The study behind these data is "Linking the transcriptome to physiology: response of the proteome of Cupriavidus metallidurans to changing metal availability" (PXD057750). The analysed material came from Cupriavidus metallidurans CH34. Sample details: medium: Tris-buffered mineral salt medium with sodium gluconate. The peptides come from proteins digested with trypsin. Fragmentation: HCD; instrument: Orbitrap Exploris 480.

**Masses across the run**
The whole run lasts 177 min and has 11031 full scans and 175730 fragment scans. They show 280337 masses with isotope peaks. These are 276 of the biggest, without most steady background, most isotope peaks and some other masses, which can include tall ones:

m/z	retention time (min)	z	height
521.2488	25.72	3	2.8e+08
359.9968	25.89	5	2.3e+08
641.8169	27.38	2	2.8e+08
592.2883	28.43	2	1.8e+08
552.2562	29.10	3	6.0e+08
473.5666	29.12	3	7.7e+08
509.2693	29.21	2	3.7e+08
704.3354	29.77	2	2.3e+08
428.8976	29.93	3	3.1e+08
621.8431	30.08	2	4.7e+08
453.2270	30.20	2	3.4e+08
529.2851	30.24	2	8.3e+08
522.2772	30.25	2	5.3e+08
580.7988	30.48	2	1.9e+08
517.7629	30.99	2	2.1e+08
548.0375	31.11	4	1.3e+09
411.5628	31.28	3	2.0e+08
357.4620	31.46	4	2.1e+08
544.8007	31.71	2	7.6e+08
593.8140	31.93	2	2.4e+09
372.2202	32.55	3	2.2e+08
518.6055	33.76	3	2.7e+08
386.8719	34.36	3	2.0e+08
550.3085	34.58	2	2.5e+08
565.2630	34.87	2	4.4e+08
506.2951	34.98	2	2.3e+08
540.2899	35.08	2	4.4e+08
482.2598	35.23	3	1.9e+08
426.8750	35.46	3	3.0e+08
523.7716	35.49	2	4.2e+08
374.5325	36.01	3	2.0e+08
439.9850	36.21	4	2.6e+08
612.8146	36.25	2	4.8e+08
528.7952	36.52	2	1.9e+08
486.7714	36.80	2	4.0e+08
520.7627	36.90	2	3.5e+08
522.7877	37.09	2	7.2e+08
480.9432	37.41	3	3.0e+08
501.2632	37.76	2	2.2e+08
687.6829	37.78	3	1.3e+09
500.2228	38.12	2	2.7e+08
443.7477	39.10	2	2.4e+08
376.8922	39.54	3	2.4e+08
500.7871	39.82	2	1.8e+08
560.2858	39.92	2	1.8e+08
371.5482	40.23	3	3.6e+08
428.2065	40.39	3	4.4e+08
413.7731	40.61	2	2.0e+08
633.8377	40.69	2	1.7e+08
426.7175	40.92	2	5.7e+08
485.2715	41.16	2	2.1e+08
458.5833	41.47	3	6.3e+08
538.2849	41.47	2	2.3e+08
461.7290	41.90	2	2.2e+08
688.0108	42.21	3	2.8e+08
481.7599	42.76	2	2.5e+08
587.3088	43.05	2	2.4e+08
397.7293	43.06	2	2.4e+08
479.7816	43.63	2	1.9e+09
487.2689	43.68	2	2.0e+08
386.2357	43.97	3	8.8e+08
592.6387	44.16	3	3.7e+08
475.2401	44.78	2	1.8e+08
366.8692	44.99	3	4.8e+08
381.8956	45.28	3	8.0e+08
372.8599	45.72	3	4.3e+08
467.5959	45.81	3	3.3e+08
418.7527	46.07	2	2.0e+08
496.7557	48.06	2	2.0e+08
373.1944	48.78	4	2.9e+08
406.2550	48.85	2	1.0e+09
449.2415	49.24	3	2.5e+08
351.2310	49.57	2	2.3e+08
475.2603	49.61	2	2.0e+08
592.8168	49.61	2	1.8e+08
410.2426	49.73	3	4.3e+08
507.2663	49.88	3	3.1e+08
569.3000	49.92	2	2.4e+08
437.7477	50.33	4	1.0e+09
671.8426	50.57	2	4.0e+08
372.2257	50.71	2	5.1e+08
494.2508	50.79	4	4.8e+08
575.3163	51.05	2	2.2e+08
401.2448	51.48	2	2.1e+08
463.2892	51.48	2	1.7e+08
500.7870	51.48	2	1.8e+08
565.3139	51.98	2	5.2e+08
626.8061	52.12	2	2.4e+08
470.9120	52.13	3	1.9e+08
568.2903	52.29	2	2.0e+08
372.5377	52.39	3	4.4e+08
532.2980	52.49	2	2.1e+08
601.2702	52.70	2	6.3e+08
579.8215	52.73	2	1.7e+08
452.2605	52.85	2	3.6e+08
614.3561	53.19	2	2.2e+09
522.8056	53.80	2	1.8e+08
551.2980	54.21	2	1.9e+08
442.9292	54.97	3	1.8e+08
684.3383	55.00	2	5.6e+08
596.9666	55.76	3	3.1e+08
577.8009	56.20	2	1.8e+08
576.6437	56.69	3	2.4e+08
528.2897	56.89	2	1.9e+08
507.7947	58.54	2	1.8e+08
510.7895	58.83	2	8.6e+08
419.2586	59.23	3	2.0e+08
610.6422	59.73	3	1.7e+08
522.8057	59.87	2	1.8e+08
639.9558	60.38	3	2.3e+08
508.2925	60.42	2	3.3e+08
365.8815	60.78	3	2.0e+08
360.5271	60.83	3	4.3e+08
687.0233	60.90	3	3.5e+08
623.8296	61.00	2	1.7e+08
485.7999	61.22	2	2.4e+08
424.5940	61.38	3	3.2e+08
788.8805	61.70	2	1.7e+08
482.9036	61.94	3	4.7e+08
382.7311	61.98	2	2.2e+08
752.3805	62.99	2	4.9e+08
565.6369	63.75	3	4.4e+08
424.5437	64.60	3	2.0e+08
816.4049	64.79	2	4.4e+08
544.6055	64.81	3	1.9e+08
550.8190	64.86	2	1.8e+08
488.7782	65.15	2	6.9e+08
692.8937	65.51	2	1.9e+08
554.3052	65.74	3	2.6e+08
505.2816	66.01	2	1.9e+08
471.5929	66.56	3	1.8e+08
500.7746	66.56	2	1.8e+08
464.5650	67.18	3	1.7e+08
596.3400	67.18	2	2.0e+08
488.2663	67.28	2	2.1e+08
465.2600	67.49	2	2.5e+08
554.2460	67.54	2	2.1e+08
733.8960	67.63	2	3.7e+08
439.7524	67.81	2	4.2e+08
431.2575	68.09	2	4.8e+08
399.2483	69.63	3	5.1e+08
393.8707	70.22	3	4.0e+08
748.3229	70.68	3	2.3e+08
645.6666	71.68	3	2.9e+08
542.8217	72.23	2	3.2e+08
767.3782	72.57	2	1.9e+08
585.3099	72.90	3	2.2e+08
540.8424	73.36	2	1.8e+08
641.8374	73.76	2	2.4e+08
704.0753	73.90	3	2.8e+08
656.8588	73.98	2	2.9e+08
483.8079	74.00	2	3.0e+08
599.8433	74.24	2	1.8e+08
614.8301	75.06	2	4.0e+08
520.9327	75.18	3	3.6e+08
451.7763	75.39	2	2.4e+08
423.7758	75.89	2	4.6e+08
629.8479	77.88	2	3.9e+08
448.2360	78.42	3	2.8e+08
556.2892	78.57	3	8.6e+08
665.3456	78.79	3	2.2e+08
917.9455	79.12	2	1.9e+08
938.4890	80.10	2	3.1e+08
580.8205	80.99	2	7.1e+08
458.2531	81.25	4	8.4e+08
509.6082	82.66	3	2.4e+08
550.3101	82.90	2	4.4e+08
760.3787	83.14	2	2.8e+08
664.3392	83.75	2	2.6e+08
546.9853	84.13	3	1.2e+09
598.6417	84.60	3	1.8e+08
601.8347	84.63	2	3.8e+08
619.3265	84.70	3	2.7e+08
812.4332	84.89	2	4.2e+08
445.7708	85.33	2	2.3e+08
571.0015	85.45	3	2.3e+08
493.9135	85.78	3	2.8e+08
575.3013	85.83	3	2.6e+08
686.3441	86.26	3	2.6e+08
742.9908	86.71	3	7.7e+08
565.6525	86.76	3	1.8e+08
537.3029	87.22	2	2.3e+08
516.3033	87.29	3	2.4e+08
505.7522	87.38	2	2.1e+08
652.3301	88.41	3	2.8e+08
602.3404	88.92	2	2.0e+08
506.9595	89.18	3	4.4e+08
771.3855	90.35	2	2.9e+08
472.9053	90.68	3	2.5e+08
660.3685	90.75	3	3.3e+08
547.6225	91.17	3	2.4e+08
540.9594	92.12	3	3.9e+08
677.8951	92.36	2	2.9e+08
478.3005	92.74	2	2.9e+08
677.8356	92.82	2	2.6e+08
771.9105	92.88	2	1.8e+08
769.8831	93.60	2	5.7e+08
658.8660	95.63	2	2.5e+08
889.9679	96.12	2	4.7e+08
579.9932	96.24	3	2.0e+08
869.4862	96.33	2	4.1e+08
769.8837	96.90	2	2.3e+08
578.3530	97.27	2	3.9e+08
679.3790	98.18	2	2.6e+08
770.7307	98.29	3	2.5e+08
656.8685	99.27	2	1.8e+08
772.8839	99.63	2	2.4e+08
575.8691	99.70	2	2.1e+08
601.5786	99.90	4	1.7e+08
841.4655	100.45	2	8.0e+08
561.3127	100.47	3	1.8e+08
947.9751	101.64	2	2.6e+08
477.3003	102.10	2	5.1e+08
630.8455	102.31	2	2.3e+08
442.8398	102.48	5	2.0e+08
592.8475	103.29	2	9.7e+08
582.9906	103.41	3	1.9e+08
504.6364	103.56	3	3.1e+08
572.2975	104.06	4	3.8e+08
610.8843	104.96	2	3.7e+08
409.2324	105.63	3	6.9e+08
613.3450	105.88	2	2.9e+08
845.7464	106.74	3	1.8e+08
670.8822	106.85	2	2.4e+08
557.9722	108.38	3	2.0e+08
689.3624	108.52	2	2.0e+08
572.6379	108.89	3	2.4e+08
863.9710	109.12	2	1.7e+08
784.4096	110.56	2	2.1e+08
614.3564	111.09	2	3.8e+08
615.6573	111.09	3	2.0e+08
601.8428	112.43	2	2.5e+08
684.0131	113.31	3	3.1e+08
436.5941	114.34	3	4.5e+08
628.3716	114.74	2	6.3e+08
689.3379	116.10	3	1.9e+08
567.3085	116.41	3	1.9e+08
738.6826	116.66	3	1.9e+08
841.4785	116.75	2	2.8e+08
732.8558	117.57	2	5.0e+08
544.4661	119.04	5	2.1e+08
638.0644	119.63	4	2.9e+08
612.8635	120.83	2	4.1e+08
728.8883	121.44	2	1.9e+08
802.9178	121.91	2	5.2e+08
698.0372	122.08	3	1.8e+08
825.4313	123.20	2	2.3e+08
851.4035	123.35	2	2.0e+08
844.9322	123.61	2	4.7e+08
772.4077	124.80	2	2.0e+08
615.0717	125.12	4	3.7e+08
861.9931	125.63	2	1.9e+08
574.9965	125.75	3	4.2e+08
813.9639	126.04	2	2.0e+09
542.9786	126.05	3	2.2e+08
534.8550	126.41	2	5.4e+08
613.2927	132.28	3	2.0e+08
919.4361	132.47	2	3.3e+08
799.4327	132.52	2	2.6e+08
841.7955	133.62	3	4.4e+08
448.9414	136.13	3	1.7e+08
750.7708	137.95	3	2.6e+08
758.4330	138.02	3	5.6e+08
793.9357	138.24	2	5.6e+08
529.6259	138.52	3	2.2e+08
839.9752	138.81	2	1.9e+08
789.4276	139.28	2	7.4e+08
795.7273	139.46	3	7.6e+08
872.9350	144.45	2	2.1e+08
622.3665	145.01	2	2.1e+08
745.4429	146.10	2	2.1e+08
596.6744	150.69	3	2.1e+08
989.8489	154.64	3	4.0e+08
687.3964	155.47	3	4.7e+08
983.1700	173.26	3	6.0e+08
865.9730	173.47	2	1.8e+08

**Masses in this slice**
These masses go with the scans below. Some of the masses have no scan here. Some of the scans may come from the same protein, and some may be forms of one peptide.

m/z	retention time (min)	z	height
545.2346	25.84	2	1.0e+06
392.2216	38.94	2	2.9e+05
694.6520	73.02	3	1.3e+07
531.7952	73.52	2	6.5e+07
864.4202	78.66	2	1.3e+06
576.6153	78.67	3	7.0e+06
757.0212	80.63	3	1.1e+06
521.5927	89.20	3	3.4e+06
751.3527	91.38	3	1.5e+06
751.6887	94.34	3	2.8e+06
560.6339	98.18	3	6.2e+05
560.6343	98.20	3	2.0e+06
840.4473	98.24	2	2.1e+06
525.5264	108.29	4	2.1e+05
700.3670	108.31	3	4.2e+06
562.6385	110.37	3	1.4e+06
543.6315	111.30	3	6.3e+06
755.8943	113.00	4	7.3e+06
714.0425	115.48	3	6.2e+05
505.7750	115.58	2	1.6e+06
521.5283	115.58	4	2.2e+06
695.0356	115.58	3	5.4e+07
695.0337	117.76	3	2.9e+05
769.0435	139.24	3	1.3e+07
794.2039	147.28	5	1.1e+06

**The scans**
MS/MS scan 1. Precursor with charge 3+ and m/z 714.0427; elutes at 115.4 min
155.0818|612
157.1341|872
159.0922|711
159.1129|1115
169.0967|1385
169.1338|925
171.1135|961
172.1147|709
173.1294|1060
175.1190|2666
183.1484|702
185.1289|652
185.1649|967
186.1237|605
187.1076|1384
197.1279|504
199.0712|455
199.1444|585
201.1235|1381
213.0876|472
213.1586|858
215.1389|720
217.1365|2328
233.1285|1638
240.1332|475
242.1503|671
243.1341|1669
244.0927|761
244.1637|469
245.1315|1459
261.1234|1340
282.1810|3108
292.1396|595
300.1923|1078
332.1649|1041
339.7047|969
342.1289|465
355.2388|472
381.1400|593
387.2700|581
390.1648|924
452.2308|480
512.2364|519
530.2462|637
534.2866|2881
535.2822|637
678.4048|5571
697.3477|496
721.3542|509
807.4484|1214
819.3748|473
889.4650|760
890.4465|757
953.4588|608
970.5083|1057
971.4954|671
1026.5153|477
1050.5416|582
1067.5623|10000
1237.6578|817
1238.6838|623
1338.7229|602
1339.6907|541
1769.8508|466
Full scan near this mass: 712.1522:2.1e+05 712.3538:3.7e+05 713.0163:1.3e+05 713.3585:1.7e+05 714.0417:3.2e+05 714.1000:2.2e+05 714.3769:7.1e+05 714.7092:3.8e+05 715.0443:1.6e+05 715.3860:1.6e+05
Annotation:
159.11	a2
169.10	b2-H2O
171.11	internal GL
173.13	internal SL-CO
175.12	y1
185.16	internal LV-CO
187.11	b2
201.12	internal SL
213.16	internal LV
215.14	internal LE-CO
217.14	internal LM-CO
233.13	internal PY-CO
243.13	internal LE
245.13	internal LM
261.12	internal PY
282.18	b3-H2O
292.14	internal PH[+57.0215]
300.19	b3
332.16	internal SLM
339.70	y5²⁺
387.27	y3
390.16	internal PYE
534.29	y8²⁺
678.40	y5
807.45	y6
970.51	y7
1050.54	y8-NH3
1067.56	y8
1237.66	y10
1338.72	y11
Shortlist:
#1 VSLMLEETGLPYEPH[+57.0215]LVR [moderate, 75%]

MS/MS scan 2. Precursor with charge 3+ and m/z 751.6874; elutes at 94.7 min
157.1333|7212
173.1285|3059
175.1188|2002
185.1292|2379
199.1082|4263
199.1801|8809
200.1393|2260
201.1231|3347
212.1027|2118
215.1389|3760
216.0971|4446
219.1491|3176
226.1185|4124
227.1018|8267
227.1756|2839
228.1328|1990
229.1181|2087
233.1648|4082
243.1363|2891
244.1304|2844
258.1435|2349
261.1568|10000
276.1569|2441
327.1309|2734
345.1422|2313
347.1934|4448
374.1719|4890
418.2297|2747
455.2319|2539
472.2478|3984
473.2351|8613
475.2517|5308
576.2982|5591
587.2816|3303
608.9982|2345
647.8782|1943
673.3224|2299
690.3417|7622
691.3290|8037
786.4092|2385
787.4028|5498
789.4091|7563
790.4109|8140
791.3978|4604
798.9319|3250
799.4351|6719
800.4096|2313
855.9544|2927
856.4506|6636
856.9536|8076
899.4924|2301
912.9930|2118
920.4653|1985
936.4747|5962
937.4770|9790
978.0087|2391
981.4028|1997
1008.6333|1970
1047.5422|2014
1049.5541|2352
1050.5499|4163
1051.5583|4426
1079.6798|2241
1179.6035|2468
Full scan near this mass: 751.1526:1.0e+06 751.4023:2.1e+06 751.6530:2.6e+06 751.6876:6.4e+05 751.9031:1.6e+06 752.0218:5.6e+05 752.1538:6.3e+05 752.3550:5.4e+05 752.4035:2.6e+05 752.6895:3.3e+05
Annotation:
244.13	y2-NH3
261.16	y2
374.17	b3-NH3
473.24	y4
587.28	y5
787.40	y7
1047.54	y9
Shortlist:
#1 FDKNDQMTPEFLSLNPN[+0.9840]NK [weak, 45%]
#2 FDKNDQMTPEFLSLN[+0.9840]PNNK [very weak, 20%]
#3 FDKN[+0.9840]DQMTPEFLSLNPNNK [very weak, 5%]
The site of the modification is ambiguous.

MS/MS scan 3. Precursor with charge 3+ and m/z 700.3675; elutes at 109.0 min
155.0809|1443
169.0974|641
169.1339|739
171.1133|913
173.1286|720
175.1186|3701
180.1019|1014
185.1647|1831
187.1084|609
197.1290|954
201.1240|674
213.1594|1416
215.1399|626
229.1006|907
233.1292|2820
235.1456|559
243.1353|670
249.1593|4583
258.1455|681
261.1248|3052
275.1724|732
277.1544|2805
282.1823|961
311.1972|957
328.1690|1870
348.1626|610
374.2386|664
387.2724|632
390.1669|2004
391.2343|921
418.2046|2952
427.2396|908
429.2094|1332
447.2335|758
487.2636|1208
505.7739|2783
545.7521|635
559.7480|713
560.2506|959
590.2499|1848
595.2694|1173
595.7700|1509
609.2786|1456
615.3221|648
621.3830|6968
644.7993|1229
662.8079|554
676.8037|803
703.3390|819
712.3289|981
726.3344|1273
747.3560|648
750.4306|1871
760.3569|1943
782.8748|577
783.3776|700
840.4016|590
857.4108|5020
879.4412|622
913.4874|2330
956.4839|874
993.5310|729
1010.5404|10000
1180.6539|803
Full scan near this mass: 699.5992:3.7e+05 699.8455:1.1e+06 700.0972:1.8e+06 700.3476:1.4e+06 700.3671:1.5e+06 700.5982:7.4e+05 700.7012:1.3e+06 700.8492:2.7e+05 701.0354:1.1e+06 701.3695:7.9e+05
Annotation:
169.10	b2-H2O
175.12	y1
187.11	b2
282.18	b3-H2O
311.20	y5²⁺
348.16	internal SLM[+15.9949]
387.27	y3
390.17	internal PYE
429.21	b4-H2O
447.23	b4
505.77	y8²⁺
621.38	y5
750.43	y6
913.49	y7
993.53	y8-NH3
1010.54	y8
1180.65	y10
Shortlist:
#1 VSLM[+15.9949]LEETGLPYEPHLVR [very strong, 99%]
Further peaks fit a co-eluting peptide: LYVASLDNHLDDHAYIVPGLGDAGDR, charge 4, m/z 699.85; its peaks: b2 277.15, y4 418.20, y6 590.25, y7 703.34, y8 760.36, y9 857.41, y10 956.48

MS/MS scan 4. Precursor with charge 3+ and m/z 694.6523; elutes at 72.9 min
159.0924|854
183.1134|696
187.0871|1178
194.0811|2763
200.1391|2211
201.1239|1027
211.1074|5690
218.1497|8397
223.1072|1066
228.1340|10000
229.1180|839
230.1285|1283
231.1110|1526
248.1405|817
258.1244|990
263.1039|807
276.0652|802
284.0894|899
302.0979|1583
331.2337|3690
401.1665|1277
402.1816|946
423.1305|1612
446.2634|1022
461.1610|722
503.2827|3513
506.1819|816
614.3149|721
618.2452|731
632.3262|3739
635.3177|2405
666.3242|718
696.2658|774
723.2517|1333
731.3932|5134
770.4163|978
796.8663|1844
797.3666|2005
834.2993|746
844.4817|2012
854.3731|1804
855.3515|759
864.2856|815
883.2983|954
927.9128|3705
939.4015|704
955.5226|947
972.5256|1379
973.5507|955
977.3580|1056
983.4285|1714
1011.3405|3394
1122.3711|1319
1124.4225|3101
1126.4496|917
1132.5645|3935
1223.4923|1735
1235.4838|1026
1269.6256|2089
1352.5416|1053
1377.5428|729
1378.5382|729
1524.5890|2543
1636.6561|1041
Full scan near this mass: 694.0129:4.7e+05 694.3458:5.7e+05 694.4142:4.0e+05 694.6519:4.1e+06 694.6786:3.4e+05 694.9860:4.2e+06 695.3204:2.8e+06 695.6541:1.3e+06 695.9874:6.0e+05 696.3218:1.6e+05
Annotation:
200.14	a2
201.12	y2-NH3
211.11	b2-NH3
218.15	y2
228.13	b2
229.12	internal VE
263.10	internal FD
276.07	internal DC[+57.0215]
284.09	internal EGD-H2O
302.10	internal EGD
331.23	y3
401.17	internal VEGD
402.18	internal C[+57.0215]QI
423.13	internal FDC[+57.0215]
446.26	y4
461.16	internal C[+57.0215]YH
503.28	y5
614.31	y6-H2O
632.33	y6
635.32	y11²⁺
731.39	y7
796.87	y13²⁺
797.37	y13²⁺ iso1
844.48	y8
854.37	y14²⁺
927.91	y15²⁺
972.53	y9
983.43	y16-NH3²⁺
1132.56	y10
1269.63	y11
Shortlist:
#1 VQFDC[+57.0215]YHC[+57.0215]QIVEGDIAK [very strong, 99%]

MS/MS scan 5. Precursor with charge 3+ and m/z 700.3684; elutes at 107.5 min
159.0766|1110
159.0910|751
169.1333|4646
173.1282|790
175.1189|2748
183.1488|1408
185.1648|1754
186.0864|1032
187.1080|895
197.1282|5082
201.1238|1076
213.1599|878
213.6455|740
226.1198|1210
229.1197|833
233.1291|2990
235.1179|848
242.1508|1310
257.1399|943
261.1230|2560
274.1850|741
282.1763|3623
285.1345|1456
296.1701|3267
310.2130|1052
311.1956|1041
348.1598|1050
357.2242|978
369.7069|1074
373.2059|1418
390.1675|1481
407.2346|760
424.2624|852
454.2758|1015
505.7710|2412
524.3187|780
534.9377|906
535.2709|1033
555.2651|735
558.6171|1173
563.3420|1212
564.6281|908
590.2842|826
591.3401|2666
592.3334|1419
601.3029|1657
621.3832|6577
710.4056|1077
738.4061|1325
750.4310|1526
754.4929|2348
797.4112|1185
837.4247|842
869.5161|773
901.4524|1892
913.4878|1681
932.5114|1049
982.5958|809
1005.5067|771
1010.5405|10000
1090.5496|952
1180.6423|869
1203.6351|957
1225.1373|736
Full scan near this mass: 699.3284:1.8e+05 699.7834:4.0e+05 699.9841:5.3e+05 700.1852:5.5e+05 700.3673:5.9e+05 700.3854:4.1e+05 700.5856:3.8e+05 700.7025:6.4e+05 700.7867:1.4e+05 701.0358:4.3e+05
Same precursor as scan 3, but 2 min earlier. The peaks in common include scan 3's y1, y5, y5²⁺, y6, y7, y8, y8²⁺ and y10.
Annotation:
175.12	y1
187.11	b2
274.19	y2
282.18	b3-H2O
311.20	y5²⁺
348.16	internal SLM[+15.9949]
390.17	internal M[+15.9949]LE
505.77	y8²⁺
621.38	y5
750.43	y6
913.49	y7
1010.54	y8
1180.64	y10
Shortlist:
#1 VSLM[+15.9949]LEETGLPYEPHLVR [strong, 90%]

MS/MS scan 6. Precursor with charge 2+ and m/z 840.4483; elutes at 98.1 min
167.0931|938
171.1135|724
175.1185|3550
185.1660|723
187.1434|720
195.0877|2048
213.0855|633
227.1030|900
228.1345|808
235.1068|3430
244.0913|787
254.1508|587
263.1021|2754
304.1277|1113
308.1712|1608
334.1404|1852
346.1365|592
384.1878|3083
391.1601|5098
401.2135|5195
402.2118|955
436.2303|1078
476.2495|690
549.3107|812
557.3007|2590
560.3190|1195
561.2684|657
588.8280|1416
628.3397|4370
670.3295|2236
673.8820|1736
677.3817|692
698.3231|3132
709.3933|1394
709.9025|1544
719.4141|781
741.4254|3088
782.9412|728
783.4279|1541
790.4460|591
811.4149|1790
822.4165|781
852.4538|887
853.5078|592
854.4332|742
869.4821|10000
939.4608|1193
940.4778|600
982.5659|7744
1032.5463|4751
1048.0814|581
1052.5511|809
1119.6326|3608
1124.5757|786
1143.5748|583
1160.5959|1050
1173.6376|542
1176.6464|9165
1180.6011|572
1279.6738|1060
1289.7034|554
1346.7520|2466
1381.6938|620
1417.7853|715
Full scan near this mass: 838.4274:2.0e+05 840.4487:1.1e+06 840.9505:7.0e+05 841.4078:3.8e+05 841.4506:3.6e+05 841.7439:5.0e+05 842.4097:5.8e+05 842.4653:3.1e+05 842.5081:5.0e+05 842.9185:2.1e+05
Annotation:
167.09	internal GH-CO
171.11	internal GI
175.12	y1
195.09	internal GH
227.10	internal PE
228.13	internal GIG
235.11	a2
254.15	internal GVP
263.10	b2
308.17	internal IGH
334.14	b3
384.19	y3-NH3
391.16	b4
401.21	y3
436.23	internal GHIQ
557.30	y5
560.32	y10²⁺
561.27	b6
588.83	y11²⁺
628.34	y6
670.33	a7
673.88	y13²⁺
698.32	b7
709.39	y14²⁺
741.43	y7
782.94	y15²⁺
811.41	b8
852.45	y8-NH3
869.48	y8
939.46	b9
982.57	y9
1052.55	b10
1119.63	y10
1176.65	y11
1180.60	b12
1279.67	b13
1346.75	y13
1417.79	y14
Shortlist:
#1 DFAGIGHIQIAGVPER [very strong, 99%]

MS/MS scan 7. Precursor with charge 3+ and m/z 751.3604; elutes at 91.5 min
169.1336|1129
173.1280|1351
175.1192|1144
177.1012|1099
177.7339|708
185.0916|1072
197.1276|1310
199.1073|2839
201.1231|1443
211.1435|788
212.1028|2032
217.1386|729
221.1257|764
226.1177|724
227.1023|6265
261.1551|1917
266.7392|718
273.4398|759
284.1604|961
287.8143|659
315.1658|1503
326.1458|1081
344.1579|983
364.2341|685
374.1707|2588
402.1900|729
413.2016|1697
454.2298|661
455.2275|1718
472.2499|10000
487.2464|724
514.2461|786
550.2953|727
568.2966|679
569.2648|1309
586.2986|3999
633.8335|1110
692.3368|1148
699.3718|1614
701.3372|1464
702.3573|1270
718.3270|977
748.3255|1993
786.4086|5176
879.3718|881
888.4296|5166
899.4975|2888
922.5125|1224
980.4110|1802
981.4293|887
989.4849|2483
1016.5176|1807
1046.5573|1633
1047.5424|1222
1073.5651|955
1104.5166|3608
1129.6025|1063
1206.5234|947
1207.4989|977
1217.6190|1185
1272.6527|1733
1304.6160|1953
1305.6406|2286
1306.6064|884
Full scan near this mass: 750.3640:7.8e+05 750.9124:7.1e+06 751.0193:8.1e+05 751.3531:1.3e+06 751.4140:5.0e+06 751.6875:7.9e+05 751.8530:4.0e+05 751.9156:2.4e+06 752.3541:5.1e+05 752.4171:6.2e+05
Annotation:
261.16	y2
315.17	internal SLN
326.15	internal NPN
374.17	b3-NH3
455.23	y4-NH3
472.25	y4
569.26	y5-NH3
586.30	y5
699.37	y6
748.33	b6
786.41	y7
879.37	b7
899.50	y8
980.41	b8
1046.56	y9
1206.52	b10
1272.65	y11
Shortlist:
#1 FDKNDQMTPEFLSLNPNNK [very strong, 99%]

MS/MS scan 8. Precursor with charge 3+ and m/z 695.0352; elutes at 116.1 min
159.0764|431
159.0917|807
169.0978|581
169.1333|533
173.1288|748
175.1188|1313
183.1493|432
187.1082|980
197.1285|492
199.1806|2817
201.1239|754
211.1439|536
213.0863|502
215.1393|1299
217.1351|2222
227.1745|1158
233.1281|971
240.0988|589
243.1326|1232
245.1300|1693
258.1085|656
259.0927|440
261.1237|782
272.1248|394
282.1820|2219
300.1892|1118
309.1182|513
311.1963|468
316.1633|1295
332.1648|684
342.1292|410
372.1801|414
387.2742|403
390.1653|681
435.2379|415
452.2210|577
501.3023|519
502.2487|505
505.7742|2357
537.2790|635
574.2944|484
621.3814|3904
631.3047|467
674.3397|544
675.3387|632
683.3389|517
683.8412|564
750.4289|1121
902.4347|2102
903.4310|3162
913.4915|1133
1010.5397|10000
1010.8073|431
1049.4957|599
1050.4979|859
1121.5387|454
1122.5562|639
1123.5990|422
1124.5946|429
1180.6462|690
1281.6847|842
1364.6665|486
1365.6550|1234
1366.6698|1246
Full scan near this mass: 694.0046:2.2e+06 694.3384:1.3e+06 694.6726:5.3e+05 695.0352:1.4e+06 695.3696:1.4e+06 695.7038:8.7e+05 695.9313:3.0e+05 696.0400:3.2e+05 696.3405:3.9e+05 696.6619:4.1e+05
Compared with scan 3, this peptide measures about 16.00 Da lighter. The peaks in common include that scan's y3, y5, y5²⁺, y6, y7, y8, y8²⁺ and y10.
Annotation:
169.10	b2-H2O
175.12	y1
187.11	b2
282.18	b3-H2O
300.19	b3
311.20	y5²⁺
332.16	internal SLM
387.27	y3
390.17	internal PYE
505.77	y8²⁺
621.38	y5
750.43	y6
913.49	y7
1010.54	y8
1180.65	y10
1281.68	y11
Shortlist:
#1 VSLMLEETGLPYEPHLVR [very strong, 99%]
Further peaks fit a co-eluting peptide: LLEQC[+57.0215]APFAFPMHFSQR, charge 3, m/z 693.67; its peaks: b2 227.17, y4 537.28, y5 674.34, y7 902.43, y8 1049.50

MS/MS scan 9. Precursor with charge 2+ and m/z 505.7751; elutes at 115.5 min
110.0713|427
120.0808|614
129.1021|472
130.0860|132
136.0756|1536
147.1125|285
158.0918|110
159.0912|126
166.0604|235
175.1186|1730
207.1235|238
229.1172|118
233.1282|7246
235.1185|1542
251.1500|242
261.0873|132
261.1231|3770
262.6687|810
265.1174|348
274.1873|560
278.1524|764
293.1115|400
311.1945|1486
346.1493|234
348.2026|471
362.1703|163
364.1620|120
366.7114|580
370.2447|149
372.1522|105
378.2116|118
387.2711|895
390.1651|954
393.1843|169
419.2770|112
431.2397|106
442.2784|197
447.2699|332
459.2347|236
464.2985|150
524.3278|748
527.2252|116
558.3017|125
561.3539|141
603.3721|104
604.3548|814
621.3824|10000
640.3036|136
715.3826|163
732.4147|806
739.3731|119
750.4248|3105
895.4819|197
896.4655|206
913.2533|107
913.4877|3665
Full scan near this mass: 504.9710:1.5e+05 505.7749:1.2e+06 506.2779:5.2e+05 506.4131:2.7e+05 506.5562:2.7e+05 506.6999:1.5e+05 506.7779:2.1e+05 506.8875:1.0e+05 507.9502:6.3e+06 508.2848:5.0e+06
Against scan 8, the neutral mass is about 1072.55 Da lighter. The two peak together, so the shorter may have broken off the longer in the ion source. The peaks in common include scan 8's y1, y3, y5, y5²⁺, y6 and y7.
Annotation:
110.07	H immonium
136.08	Y immonium
158.09	y1-NH3
175.12	y1
207.12	internal PH-CO
233.13	a2
235.12	internal PH
251.15	internal HL
261.12	b2
262.67	y4²⁺
265.12	internal YE-CO
274.19	y2
293.11	internal YE
311.19	y5²⁺
346.15	internal EPH-H2O
348.20	internal PHL
362.17	a3
364.16	internal EPH
366.71	y6-H2O²⁺
370.24	y3-NH3
372.15	b3-H2O
387.27	y3
390.17	b3
447.27	internal PHLV
524.33	y4
527.23	internal YEPH
604.35	y5-NH3
621.38	y5
732.41	y6-H2O
750.42	y6
895.48	y7-H2O
896.47	y7-NH3
913.49	y7
Shortlist:
#1 PYEPHLVR [very strong, 99%]

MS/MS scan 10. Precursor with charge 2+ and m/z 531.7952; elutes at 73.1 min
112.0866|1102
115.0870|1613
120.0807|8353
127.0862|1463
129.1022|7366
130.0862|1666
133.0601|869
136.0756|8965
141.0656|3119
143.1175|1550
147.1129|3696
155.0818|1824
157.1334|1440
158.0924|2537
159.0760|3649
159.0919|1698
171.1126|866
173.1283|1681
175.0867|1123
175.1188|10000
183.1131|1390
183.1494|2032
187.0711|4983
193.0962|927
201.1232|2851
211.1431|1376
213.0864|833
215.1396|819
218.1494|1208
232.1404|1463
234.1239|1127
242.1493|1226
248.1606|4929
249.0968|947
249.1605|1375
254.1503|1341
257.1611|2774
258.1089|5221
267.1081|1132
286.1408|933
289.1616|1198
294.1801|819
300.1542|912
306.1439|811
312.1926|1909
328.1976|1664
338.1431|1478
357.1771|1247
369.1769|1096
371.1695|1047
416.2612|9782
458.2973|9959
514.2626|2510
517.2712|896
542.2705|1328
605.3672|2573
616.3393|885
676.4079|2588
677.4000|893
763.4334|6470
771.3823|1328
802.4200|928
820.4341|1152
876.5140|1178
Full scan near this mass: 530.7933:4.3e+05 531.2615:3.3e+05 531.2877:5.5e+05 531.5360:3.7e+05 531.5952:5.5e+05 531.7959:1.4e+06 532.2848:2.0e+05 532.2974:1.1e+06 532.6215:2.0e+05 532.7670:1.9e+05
Annotation:
120.08	F immonium
129.10	y1-H2O
130.09	y1-NH3
147.11	y1
159.08	a2
187.07	b2
248.16	y2
294.18	y5-H2O²⁺
300.15	b3
306.14	internal SAF
312.19	internal PIT
369.18	b4-H2O
458.30	y4
605.37	y5
676.41	y6
763.43	y7
876.51	y8
Shortlist:
#1 ADLSAFPITK [very strong, 99%]

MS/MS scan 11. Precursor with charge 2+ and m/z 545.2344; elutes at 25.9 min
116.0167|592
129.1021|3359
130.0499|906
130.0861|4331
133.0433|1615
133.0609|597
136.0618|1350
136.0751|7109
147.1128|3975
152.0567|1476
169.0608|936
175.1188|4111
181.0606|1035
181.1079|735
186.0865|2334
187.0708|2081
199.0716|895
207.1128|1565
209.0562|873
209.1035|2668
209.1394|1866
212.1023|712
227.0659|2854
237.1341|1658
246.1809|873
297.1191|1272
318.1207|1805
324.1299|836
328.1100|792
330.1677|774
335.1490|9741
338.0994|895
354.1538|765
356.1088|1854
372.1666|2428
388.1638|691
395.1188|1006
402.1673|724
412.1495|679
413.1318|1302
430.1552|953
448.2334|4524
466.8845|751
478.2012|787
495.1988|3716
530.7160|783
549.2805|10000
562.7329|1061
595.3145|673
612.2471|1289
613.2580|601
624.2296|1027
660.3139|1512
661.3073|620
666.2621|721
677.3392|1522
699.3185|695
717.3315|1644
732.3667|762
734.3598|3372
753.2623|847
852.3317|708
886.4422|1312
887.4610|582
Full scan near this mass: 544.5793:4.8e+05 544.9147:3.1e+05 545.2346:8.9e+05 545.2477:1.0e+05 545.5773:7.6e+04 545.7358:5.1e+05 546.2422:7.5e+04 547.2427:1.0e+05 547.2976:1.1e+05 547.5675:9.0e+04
Annotation:
133.04	C(cam) immonium
169.06	internal EG-H2O
175.12	y1
186.09	internal GQ
187.07	internal EG
199.07	a2
209.06	b2-H2O
227.07	b2
318.12	y2-NH3
328.11	a3
330.17	y5-H2O²⁺
335.15	y2
338.10	b3-H2O
356.11	b3
395.12	b4-H2O
413.13	b4
430.16	internal DEGQ
448.23	y3
549.28	y4
624.23	b6-H2O
660.31	y5-NH3
677.34	y5
717.33	y6-NH3
734.36	y6
Shortlist:
#1 [-17.0265]-QDEGQTIC[+57.0215]R [very strong, 99%]

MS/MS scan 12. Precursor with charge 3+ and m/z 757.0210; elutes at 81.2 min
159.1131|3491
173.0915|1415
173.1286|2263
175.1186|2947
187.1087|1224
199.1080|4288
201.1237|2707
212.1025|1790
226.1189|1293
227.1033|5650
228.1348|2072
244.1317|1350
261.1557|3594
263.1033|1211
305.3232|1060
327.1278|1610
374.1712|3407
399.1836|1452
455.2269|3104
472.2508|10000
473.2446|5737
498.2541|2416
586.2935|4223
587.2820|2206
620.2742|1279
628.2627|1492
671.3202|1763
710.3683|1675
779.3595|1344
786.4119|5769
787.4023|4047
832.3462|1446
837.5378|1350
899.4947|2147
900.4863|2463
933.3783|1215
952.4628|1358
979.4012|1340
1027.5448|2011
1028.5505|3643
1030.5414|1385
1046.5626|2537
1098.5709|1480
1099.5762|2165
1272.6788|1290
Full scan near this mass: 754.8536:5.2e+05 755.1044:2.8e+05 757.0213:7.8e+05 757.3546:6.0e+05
Annotation:
244.13	y2-NH3
261.16	y2
263.10	b2
374.17	b3-NH3
455.23	y4-NH3
472.25	y4
586.29	y5
620.27	b5
786.41	y7
832.35	b7-CH4SO
899.49	y8
1028.55	y9-H2O
1046.56	y9
Shortlist:
#1 FDKNDQ[+0.9840]M[+15.9949]TPEFLSLNPNNK [weak, 50%]
#2 FDKN[+0.9840]DQM[+15.9949]TPEFLSLNPNNK [very weak, 25%]
#3 FDKNDQM[+15.9949]TPEFLSLNPNNK at M+1 [very weak, 10%]
A deamidated peptide is hard to tell from a heavier isotope of the unmodified one.

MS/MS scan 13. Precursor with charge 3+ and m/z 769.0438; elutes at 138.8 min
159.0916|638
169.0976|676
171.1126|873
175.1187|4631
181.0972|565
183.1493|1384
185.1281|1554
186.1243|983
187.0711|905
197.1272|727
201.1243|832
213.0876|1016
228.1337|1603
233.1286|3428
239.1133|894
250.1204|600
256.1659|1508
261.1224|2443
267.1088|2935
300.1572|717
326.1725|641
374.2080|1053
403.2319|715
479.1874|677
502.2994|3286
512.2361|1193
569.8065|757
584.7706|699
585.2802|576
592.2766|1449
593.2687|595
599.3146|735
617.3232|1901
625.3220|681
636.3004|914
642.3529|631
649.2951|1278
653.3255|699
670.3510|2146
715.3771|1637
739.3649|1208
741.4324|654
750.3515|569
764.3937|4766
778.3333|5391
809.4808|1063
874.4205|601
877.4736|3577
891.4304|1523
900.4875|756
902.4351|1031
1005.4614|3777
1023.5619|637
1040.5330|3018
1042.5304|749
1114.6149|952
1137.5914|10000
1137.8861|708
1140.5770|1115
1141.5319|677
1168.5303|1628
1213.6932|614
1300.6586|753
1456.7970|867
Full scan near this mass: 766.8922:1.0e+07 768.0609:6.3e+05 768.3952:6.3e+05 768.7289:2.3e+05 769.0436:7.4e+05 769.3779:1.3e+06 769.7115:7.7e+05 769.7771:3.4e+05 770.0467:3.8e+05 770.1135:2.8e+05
Annotation:
171.11	internal IG
175.12	y1
187.07	internal GE
213.09	internal PD
228.13	internal LN
233.13	internal YP-CO
239.11	a2
261.12	internal YP
267.11	b2
300.16	y5-H2O²⁺
326.17	internal PDI
374.21	internal PYL
403.23	y3
479.19	b4
502.30	y4
512.24	internal PDIGE
584.77	b10²⁺
592.28	b5
599.31	y5-H2O
617.32	y5
625.32	internal PDIGEL
636.30	internal PYLFD
649.30	b6
764.39	y6
778.33	b7
877.47	y7
891.43	b8
1005.46	b9
1040.53	y8
1137.59	y9
1168.53	b10
1300.66	y10
Shortlist:
#1 HEPDIGELNYPYLFDVIDR [very strong, 99%]

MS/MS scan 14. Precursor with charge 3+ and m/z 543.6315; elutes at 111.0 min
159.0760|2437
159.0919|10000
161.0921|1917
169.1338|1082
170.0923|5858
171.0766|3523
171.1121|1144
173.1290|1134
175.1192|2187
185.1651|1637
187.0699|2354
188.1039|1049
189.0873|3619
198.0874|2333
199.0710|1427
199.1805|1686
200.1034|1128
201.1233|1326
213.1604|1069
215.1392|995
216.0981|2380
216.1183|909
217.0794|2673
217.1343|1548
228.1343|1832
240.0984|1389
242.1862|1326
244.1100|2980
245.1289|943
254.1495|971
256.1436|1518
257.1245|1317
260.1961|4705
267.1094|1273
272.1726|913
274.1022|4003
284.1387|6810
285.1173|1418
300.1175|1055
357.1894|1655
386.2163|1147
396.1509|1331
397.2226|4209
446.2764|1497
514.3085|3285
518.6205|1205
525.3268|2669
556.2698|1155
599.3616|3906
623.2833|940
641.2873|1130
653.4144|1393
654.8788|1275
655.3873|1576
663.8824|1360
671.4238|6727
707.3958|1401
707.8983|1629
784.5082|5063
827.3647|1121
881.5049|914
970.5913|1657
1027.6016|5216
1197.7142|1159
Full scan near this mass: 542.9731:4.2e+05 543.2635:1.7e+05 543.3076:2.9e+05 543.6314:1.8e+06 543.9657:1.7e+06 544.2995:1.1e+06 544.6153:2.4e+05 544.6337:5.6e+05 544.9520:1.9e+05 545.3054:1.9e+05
Annotation:
159.08	internal GT
159.09	W immonium
161.09	internal TS-CO
171.08	internal TS-H2O
171.11	internal GL
187.07	internal EG
188.10	a3
189.09	internal TS
198.09	b3-H2O
216.10	b3
228.13	internal GLG
242.19	y2-H2O
244.11	internal GW
256.14	internal PW-CO
260.20	y2
274.10	internal SEG
284.14	internal PW
285.12	b4-H2O
357.19	internal LGW
397.22	internal PWL
446.28	y3
514.31	y8²⁺
599.36	y10²⁺
641.29	b8-H2O
654.88	y11-H2O²⁺
663.88	y11²⁺
671.42	y5
707.40	y12²⁺
707.90	y12²⁺ iso1
784.51	y6
827.36	b9-H2O
970.59	y7
1027.60	y8
1197.71	y10
Shortlist:
#1 GGTSEGLGWIKPWLK [very strong, 99%]

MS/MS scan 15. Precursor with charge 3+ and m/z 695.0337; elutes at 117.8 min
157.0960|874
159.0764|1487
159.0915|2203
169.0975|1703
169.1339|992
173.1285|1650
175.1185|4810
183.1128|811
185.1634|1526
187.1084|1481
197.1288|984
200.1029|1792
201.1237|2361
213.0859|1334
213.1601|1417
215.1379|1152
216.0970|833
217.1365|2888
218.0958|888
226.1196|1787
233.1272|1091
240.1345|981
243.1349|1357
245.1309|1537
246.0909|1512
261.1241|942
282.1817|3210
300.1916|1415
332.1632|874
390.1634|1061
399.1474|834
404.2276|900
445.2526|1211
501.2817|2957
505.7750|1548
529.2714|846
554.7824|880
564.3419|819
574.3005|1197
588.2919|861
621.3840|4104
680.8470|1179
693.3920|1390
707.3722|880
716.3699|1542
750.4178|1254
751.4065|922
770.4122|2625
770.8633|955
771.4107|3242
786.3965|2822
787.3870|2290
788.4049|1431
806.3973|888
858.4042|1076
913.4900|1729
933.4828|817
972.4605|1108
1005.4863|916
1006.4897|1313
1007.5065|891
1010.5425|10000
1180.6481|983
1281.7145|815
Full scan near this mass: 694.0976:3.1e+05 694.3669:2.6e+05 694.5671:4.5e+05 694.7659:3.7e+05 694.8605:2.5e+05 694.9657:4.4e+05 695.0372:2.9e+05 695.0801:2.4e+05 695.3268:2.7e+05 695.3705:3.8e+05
The same precursor as scan 8, but 2 min later. Shared peaks include scan 8's b2, b3, y1, y5, y7, y8, y8²⁺ and y10.
Annotation:
169.10	b2-H2O
175.12	y1
187.11	b2
282.18	b3-H2O
300.19	b3
332.16	internal SLM
390.16	internal PYE
505.78	y8²⁺
621.38	y5
913.49	y7
1010.54	y8
1180.65	y10
Shortlist:
#1 VSLMLEETGLPYEPHLVR [very strong, 99%]

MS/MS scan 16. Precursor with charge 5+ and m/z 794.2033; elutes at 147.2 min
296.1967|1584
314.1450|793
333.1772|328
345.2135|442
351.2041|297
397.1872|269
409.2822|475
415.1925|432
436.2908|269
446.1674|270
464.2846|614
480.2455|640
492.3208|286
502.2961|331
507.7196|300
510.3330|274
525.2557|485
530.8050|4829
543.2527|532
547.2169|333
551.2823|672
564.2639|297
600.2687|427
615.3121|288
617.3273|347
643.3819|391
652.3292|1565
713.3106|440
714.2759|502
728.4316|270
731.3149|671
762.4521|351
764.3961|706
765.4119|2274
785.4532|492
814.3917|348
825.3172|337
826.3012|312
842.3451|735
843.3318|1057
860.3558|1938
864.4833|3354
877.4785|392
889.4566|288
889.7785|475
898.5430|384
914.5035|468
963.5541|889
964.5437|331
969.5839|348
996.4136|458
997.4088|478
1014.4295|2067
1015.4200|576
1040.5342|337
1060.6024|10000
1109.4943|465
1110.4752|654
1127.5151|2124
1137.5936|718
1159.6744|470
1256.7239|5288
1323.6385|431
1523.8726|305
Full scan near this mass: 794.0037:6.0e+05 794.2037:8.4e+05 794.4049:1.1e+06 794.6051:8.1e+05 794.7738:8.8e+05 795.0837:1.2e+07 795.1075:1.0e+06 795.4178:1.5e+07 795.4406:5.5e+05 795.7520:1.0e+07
Annotation:
502.30	y4
543.25	b6-H2O
617.33	y5
764.40	y6
877.48	y7
889.46	b25³⁺
1040.53	y8
1137.59	y9
Shortlist:
#1 DFAGIGHIQIAGVPERHEPDIGELNYPYLFDVIDR at M+1 [weak, 60%]

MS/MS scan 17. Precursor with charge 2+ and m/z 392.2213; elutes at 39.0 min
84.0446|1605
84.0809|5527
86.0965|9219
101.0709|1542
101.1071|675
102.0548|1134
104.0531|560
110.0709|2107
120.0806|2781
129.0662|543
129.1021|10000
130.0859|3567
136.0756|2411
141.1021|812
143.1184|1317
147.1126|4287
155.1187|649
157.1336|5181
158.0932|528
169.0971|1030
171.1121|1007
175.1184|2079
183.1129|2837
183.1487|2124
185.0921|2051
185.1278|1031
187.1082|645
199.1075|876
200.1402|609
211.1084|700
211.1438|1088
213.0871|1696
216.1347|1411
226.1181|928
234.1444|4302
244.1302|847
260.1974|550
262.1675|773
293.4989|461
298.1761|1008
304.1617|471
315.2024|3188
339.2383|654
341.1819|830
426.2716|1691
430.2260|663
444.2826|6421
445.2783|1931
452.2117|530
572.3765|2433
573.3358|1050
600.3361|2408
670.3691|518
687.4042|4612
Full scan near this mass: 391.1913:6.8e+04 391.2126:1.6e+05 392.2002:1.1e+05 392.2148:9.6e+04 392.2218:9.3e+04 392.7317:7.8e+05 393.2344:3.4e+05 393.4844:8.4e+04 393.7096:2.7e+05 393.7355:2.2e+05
Annotation:
84.04	a1
84.08	K-NH3 immonium
86.10	L/I immonium
101.07	Q immonium
101.11	K immonium
129.10	y1-H2O
130.09	y1-NH3
147.11	y1
183.11	a2
211.11	b2
260.20	y2
445.28	y4
573.34	y6
Shortlist:
#1 [-17.0265]-QVGAANLK [weak, 60%]

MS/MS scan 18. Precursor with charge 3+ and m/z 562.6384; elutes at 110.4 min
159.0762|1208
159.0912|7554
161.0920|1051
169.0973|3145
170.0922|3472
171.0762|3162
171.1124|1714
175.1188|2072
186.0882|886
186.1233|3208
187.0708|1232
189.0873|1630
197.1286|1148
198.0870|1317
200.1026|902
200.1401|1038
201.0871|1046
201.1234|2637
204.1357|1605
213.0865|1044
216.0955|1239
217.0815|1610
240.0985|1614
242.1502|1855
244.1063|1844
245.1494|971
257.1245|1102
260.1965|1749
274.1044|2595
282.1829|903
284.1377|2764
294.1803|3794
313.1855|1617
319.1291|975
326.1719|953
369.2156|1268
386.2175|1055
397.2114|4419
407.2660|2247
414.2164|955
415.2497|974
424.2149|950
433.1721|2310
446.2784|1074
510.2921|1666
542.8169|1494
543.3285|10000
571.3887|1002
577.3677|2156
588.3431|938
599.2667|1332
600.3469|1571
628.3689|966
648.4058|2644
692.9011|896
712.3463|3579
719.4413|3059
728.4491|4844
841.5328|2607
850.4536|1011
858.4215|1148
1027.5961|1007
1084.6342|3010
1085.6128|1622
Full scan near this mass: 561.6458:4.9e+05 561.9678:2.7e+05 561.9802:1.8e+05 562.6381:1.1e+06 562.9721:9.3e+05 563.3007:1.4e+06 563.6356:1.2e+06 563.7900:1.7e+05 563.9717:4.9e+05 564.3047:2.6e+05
Relative to scan 14, this peptide measures about 57.02 Da heavier. Shared peaks include scan 14's b3, y2 and y3. Moved by the same mass, divided by the ion's charge: that scan's y5 to 728.45, y6 to 841.53, y7 to 1027.60, y8 to 1084.63, y8²⁺ to 542.82.
Annotation:
159.09	W immonium
198.09	b3-H2O
216.10	b3
260.20	y2
274.10	internal SEG
414.22	internal GLGW
446.28	y3
542.82	y8²⁺
543.33	y4
728.45	y5
841.53	y6
1027.60	y7
1084.63	y8
Shortlist:
#1 GGTSEGLGWIK[+57.0215]PWLK [moderate, 75%]

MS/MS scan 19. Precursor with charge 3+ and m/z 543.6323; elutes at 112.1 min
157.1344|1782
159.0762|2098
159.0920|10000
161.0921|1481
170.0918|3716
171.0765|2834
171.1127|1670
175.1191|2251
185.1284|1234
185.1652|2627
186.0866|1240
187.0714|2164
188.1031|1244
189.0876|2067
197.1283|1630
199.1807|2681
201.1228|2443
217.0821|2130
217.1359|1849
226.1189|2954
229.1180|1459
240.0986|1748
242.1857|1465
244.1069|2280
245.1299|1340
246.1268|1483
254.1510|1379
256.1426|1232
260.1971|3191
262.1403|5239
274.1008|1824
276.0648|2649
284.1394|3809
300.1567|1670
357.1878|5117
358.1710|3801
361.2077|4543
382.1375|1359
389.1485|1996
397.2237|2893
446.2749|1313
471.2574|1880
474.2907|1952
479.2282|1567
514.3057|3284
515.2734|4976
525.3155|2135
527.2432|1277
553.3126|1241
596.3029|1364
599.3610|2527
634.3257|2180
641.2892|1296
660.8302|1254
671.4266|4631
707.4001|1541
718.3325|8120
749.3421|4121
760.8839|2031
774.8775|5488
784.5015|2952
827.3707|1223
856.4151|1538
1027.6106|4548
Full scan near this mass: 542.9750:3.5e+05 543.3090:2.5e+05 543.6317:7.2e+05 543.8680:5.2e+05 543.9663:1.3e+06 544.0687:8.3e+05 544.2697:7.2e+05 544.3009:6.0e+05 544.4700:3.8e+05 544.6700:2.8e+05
The same precursor as scan 14. The peaks in common include that scan's y2, y3, y5, y6, y8, y8²⁺, y10²⁺ and y12²⁺.
Annotation:
159.09	W immonium
188.10	a3
242.19	y2-H2O
260.20	y2
300.16	internal EGL
397.22	internal PWL
446.27	y3
514.31	y8²⁺
525.32	y4-H2O
599.36	y10²⁺
641.29	b8-H2O
671.43	y5
707.40	y12²⁺
784.50	y6
827.37	b9-H2O
1027.61	y8
Shortlist:
#1 GGTSEGLGWIKPWLK [very strong, 99%]

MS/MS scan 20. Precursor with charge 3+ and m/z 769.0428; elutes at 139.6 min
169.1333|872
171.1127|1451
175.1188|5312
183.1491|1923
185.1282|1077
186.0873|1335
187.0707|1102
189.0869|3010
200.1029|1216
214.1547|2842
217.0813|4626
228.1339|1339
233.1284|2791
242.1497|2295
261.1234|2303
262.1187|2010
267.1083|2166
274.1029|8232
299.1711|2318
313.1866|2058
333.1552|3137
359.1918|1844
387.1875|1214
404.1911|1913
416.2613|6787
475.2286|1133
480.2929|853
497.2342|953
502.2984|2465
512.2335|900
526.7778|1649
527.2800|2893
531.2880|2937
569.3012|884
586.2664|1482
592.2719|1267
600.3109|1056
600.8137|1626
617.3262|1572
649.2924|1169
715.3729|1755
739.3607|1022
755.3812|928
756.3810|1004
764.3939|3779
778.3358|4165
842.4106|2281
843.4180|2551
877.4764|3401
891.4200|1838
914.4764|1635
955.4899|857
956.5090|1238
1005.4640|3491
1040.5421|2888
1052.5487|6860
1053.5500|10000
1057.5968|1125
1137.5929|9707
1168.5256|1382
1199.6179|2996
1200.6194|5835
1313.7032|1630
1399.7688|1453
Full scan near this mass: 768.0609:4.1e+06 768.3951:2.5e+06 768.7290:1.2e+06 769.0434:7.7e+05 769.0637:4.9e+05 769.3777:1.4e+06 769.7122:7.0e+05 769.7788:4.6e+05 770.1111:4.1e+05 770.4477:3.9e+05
Same precursor as scan 13. Shared peaks include that scan's b10, y1, y4, y5, y6, y7, y8 and y9.
Annotation:
175.12	y1
267.11	b2
502.30	y4
512.23	internal PDIGE
569.30	y9²⁺
592.27	b5
617.33	y5
649.29	b6
764.39	y6
778.34	b7
877.48	y7
891.42	b8
1005.46	b9
1040.54	y8
1137.59	y9
1168.53	b10
Shortlist:
#1 HEPDIGELNYPYLFDVIDR [very strong, 99%]

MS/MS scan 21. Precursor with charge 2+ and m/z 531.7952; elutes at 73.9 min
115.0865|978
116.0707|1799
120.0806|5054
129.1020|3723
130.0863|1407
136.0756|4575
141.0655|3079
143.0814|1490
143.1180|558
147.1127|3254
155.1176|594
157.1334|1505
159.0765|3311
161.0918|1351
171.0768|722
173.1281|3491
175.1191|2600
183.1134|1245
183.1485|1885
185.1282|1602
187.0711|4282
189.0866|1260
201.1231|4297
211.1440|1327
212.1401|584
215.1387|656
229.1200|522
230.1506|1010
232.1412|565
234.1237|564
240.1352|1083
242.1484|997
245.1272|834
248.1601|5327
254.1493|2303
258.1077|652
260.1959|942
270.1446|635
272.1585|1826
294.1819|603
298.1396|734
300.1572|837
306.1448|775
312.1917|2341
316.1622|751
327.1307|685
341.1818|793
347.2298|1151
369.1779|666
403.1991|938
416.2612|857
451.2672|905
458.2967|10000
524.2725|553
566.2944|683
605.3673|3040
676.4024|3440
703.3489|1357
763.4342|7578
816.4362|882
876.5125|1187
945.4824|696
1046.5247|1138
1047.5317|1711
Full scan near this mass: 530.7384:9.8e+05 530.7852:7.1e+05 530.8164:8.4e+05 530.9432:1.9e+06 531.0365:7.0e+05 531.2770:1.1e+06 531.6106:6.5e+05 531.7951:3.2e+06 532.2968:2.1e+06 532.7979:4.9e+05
The same precursor as scan 10. The peaks in common include scan 10's b3, y1, y2, y4, y5, y6, y7 and y8.
Annotation:
120.08	F immonium
129.10	y1-H2O
130.09	y1-NH3
147.11	y1
159.08	a2
173.13	internal LS-CO
183.11	internal LS-H2O
183.15	internal PI-CO
187.07	b2
201.12	internal LS
211.14	internal PI
215.14	internal IT
229.12	internal DL
230.15	y2-H2O
245.13	internal FP
248.16	y2
272.16	a3
294.18	y5-H2O²⁺
300.16	b3
306.14	internal SAF
312.19	internal PIT
369.18	b4-H2O
403.20	internal SAFP
458.30	y4
605.37	y5
676.40	y6
763.43	y7
876.51	y8
Shortlist:
#1 ADLSAFPITK [very strong, 99%]
Further peaks fit a co-eluting peptide: STVGTVTEIHDYLR, charge 3, m/z 530.94; its peaks: y1 175.12, b2 189.09, y3 451.27, y4 566.29, y5 703.35, y6 816.44, y7 945.48, y8 1046.52

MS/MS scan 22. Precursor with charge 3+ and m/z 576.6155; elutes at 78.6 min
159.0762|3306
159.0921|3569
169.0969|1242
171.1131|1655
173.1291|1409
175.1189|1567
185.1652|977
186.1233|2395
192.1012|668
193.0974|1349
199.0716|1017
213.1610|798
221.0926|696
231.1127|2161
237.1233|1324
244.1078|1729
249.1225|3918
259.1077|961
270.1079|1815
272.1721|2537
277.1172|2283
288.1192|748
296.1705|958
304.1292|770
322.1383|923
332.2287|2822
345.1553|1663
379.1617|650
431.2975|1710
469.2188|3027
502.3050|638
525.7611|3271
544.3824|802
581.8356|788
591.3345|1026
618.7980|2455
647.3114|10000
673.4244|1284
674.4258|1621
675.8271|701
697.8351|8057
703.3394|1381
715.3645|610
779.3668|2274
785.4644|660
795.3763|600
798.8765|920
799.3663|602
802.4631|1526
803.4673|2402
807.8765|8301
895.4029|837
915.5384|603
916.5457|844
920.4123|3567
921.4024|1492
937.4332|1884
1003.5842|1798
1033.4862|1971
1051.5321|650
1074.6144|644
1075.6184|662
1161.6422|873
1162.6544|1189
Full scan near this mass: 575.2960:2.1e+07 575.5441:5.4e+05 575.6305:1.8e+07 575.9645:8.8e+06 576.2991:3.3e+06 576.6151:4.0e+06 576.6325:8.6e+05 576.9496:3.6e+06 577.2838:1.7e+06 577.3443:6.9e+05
Annotation:
159.08	internal TG
159.09	W immonium
171.11	b2
175.12	y1
193.10	internal GY-CO
221.09	internal GY
244.11	internal GW
272.17	y2
296.17	y4²⁺
304.13	internal GYT-H2O
322.14	internal GYT
345.16	internal TGW
379.16	internal GYTG
469.22	y7²⁺
525.76	y8²⁺
591.33	y4
618.80	y9²⁺
647.31	y10²⁺
697.84	y11²⁺
779.37	y12²⁺
798.88	y13-H2O²⁺
799.37	y13-NH3²⁺
807.88	y13²⁺
920.41	y7-NH3
937.43	y7
1033.49	y8-NH3
Shortlist:
#1 LGYTGWIGC[+57.0215]EYRPR [very strong, 99%]

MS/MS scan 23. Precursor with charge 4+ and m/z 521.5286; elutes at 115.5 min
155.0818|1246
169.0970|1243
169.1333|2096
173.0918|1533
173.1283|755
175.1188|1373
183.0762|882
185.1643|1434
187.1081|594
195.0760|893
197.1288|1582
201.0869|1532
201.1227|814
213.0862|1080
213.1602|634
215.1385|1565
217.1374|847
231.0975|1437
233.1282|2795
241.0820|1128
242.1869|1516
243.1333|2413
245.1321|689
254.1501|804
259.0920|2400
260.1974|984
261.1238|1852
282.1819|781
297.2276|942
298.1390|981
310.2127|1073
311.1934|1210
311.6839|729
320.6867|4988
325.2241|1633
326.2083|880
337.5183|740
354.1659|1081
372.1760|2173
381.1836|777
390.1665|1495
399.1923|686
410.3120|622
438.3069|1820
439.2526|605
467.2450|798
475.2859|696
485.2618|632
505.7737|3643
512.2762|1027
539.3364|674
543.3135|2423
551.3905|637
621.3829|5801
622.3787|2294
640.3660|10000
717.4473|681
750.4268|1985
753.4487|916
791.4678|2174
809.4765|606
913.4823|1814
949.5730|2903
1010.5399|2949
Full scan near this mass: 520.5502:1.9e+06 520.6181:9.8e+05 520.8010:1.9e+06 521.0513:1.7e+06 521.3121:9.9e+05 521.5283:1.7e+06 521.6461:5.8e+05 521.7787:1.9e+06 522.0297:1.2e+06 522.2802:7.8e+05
The same neutral mass as scan 8, at another charge. The peaks in common include scan 8's b2, y1, y5, y5²⁺, y6, y7, y8 and y8²⁺.
Annotation:
169.10	b2-H2O
175.12	y1
187.11	b2
282.18	b3-H2O
311.19	y5²⁺
337.52	y8³⁺
354.17	internal LEE-H2O
372.18	internal LEE
390.17	internal PYE
505.77	y8²⁺
621.38	y5
750.43	y6
913.48	y7
1010.54	y8
Shortlist:
#1 VSLMLEETGLPYEPHLVR [strong, 90%]

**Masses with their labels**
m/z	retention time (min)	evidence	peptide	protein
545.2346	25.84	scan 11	[-17.0265]-QDEGQTIC[+57.0215]R	hyi1
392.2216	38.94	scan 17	[-17.0265]-QVGAANLK (uncertain)	hyi1, if the peptide is right
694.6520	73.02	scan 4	VQFDC[+57.0215]YHC[+57.0215]QIVEGDIAK	hyi1
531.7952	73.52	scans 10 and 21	ADLSAFPITK	gst
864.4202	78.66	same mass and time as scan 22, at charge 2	LGYTGWIGC[+57.0215]EYRPR	hyi1
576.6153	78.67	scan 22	LGYTGWIGC[+57.0215]EYRPR	hyi1
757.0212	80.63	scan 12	FDKNDQ[+0.9840]M[+15.9949]TPEFLSLNPNNK (uncertain)	gst
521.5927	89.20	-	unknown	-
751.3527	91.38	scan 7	FDKNDQMTPEFLSLNPNNK	gst
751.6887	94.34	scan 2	FDKNDQMTPEFLSLNPN[+0.9840]NK (only a guess)	gst, if the peptide is right
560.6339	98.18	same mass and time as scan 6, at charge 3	DFAGIGHIQIAGVPER	hyi1
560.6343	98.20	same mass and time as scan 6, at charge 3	DFAGIGHIQIAGVPER	hyi1
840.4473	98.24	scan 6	DFAGIGHIQIAGVPER	hyi1
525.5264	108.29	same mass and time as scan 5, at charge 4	VSLM[+15.9949]LEETGLPYEPHLVR	gst
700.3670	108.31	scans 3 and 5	VSLM[+15.9949]LEETGLPYEPHLVR	gst
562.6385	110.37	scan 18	GGTSEGLGWIK[+57.0215]PWLK (uncertain)	hyi1, if the peptide is right
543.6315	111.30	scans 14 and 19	GGTSEGLGWIKPWLK	hyi1
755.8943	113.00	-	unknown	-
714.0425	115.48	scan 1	VSLMLEETGLPYEPH[+57.0215]LVR (uncertain)	gst, if the peptide is right
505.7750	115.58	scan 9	PYEPHLVR	gst
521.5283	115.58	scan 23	VSLMLEETGLPYEPHLVR	gst
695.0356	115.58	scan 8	VSLMLEETGLPYEPHLVR	gst
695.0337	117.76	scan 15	VSLMLEETGLPYEPHLVR	gst
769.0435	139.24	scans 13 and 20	HEPDIGELNYPYLFDVIDR	hyi1
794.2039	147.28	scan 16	DFAGIGHIQIAGVPERHEPDIGELNYPYLFDVIDR at M+1 (uncertain)	hyi1, if the peptide is right

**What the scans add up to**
- Scans 3, 5, 7, 8, 9, 10, 12, 15, 21 and 23: 4 peptides of Glutathione S-transferase enzyme with thioredoxin-like domain protein (gst, Q1LDI5). These scans cover residues 2-11 and 34-70 of its 235 residues. Scans 1 and 2 may belong here too.
- Scans 4, 6, 11, 13, 14, 19, 20 and 22: 6 peptides of Hydroxypyruvate isomerase (hyi1, Q1LMA8). These scans cover residues 158-166, 175-191 and 196-259 of its 260 residues. Scans 16, 17 and 18 may belong here too.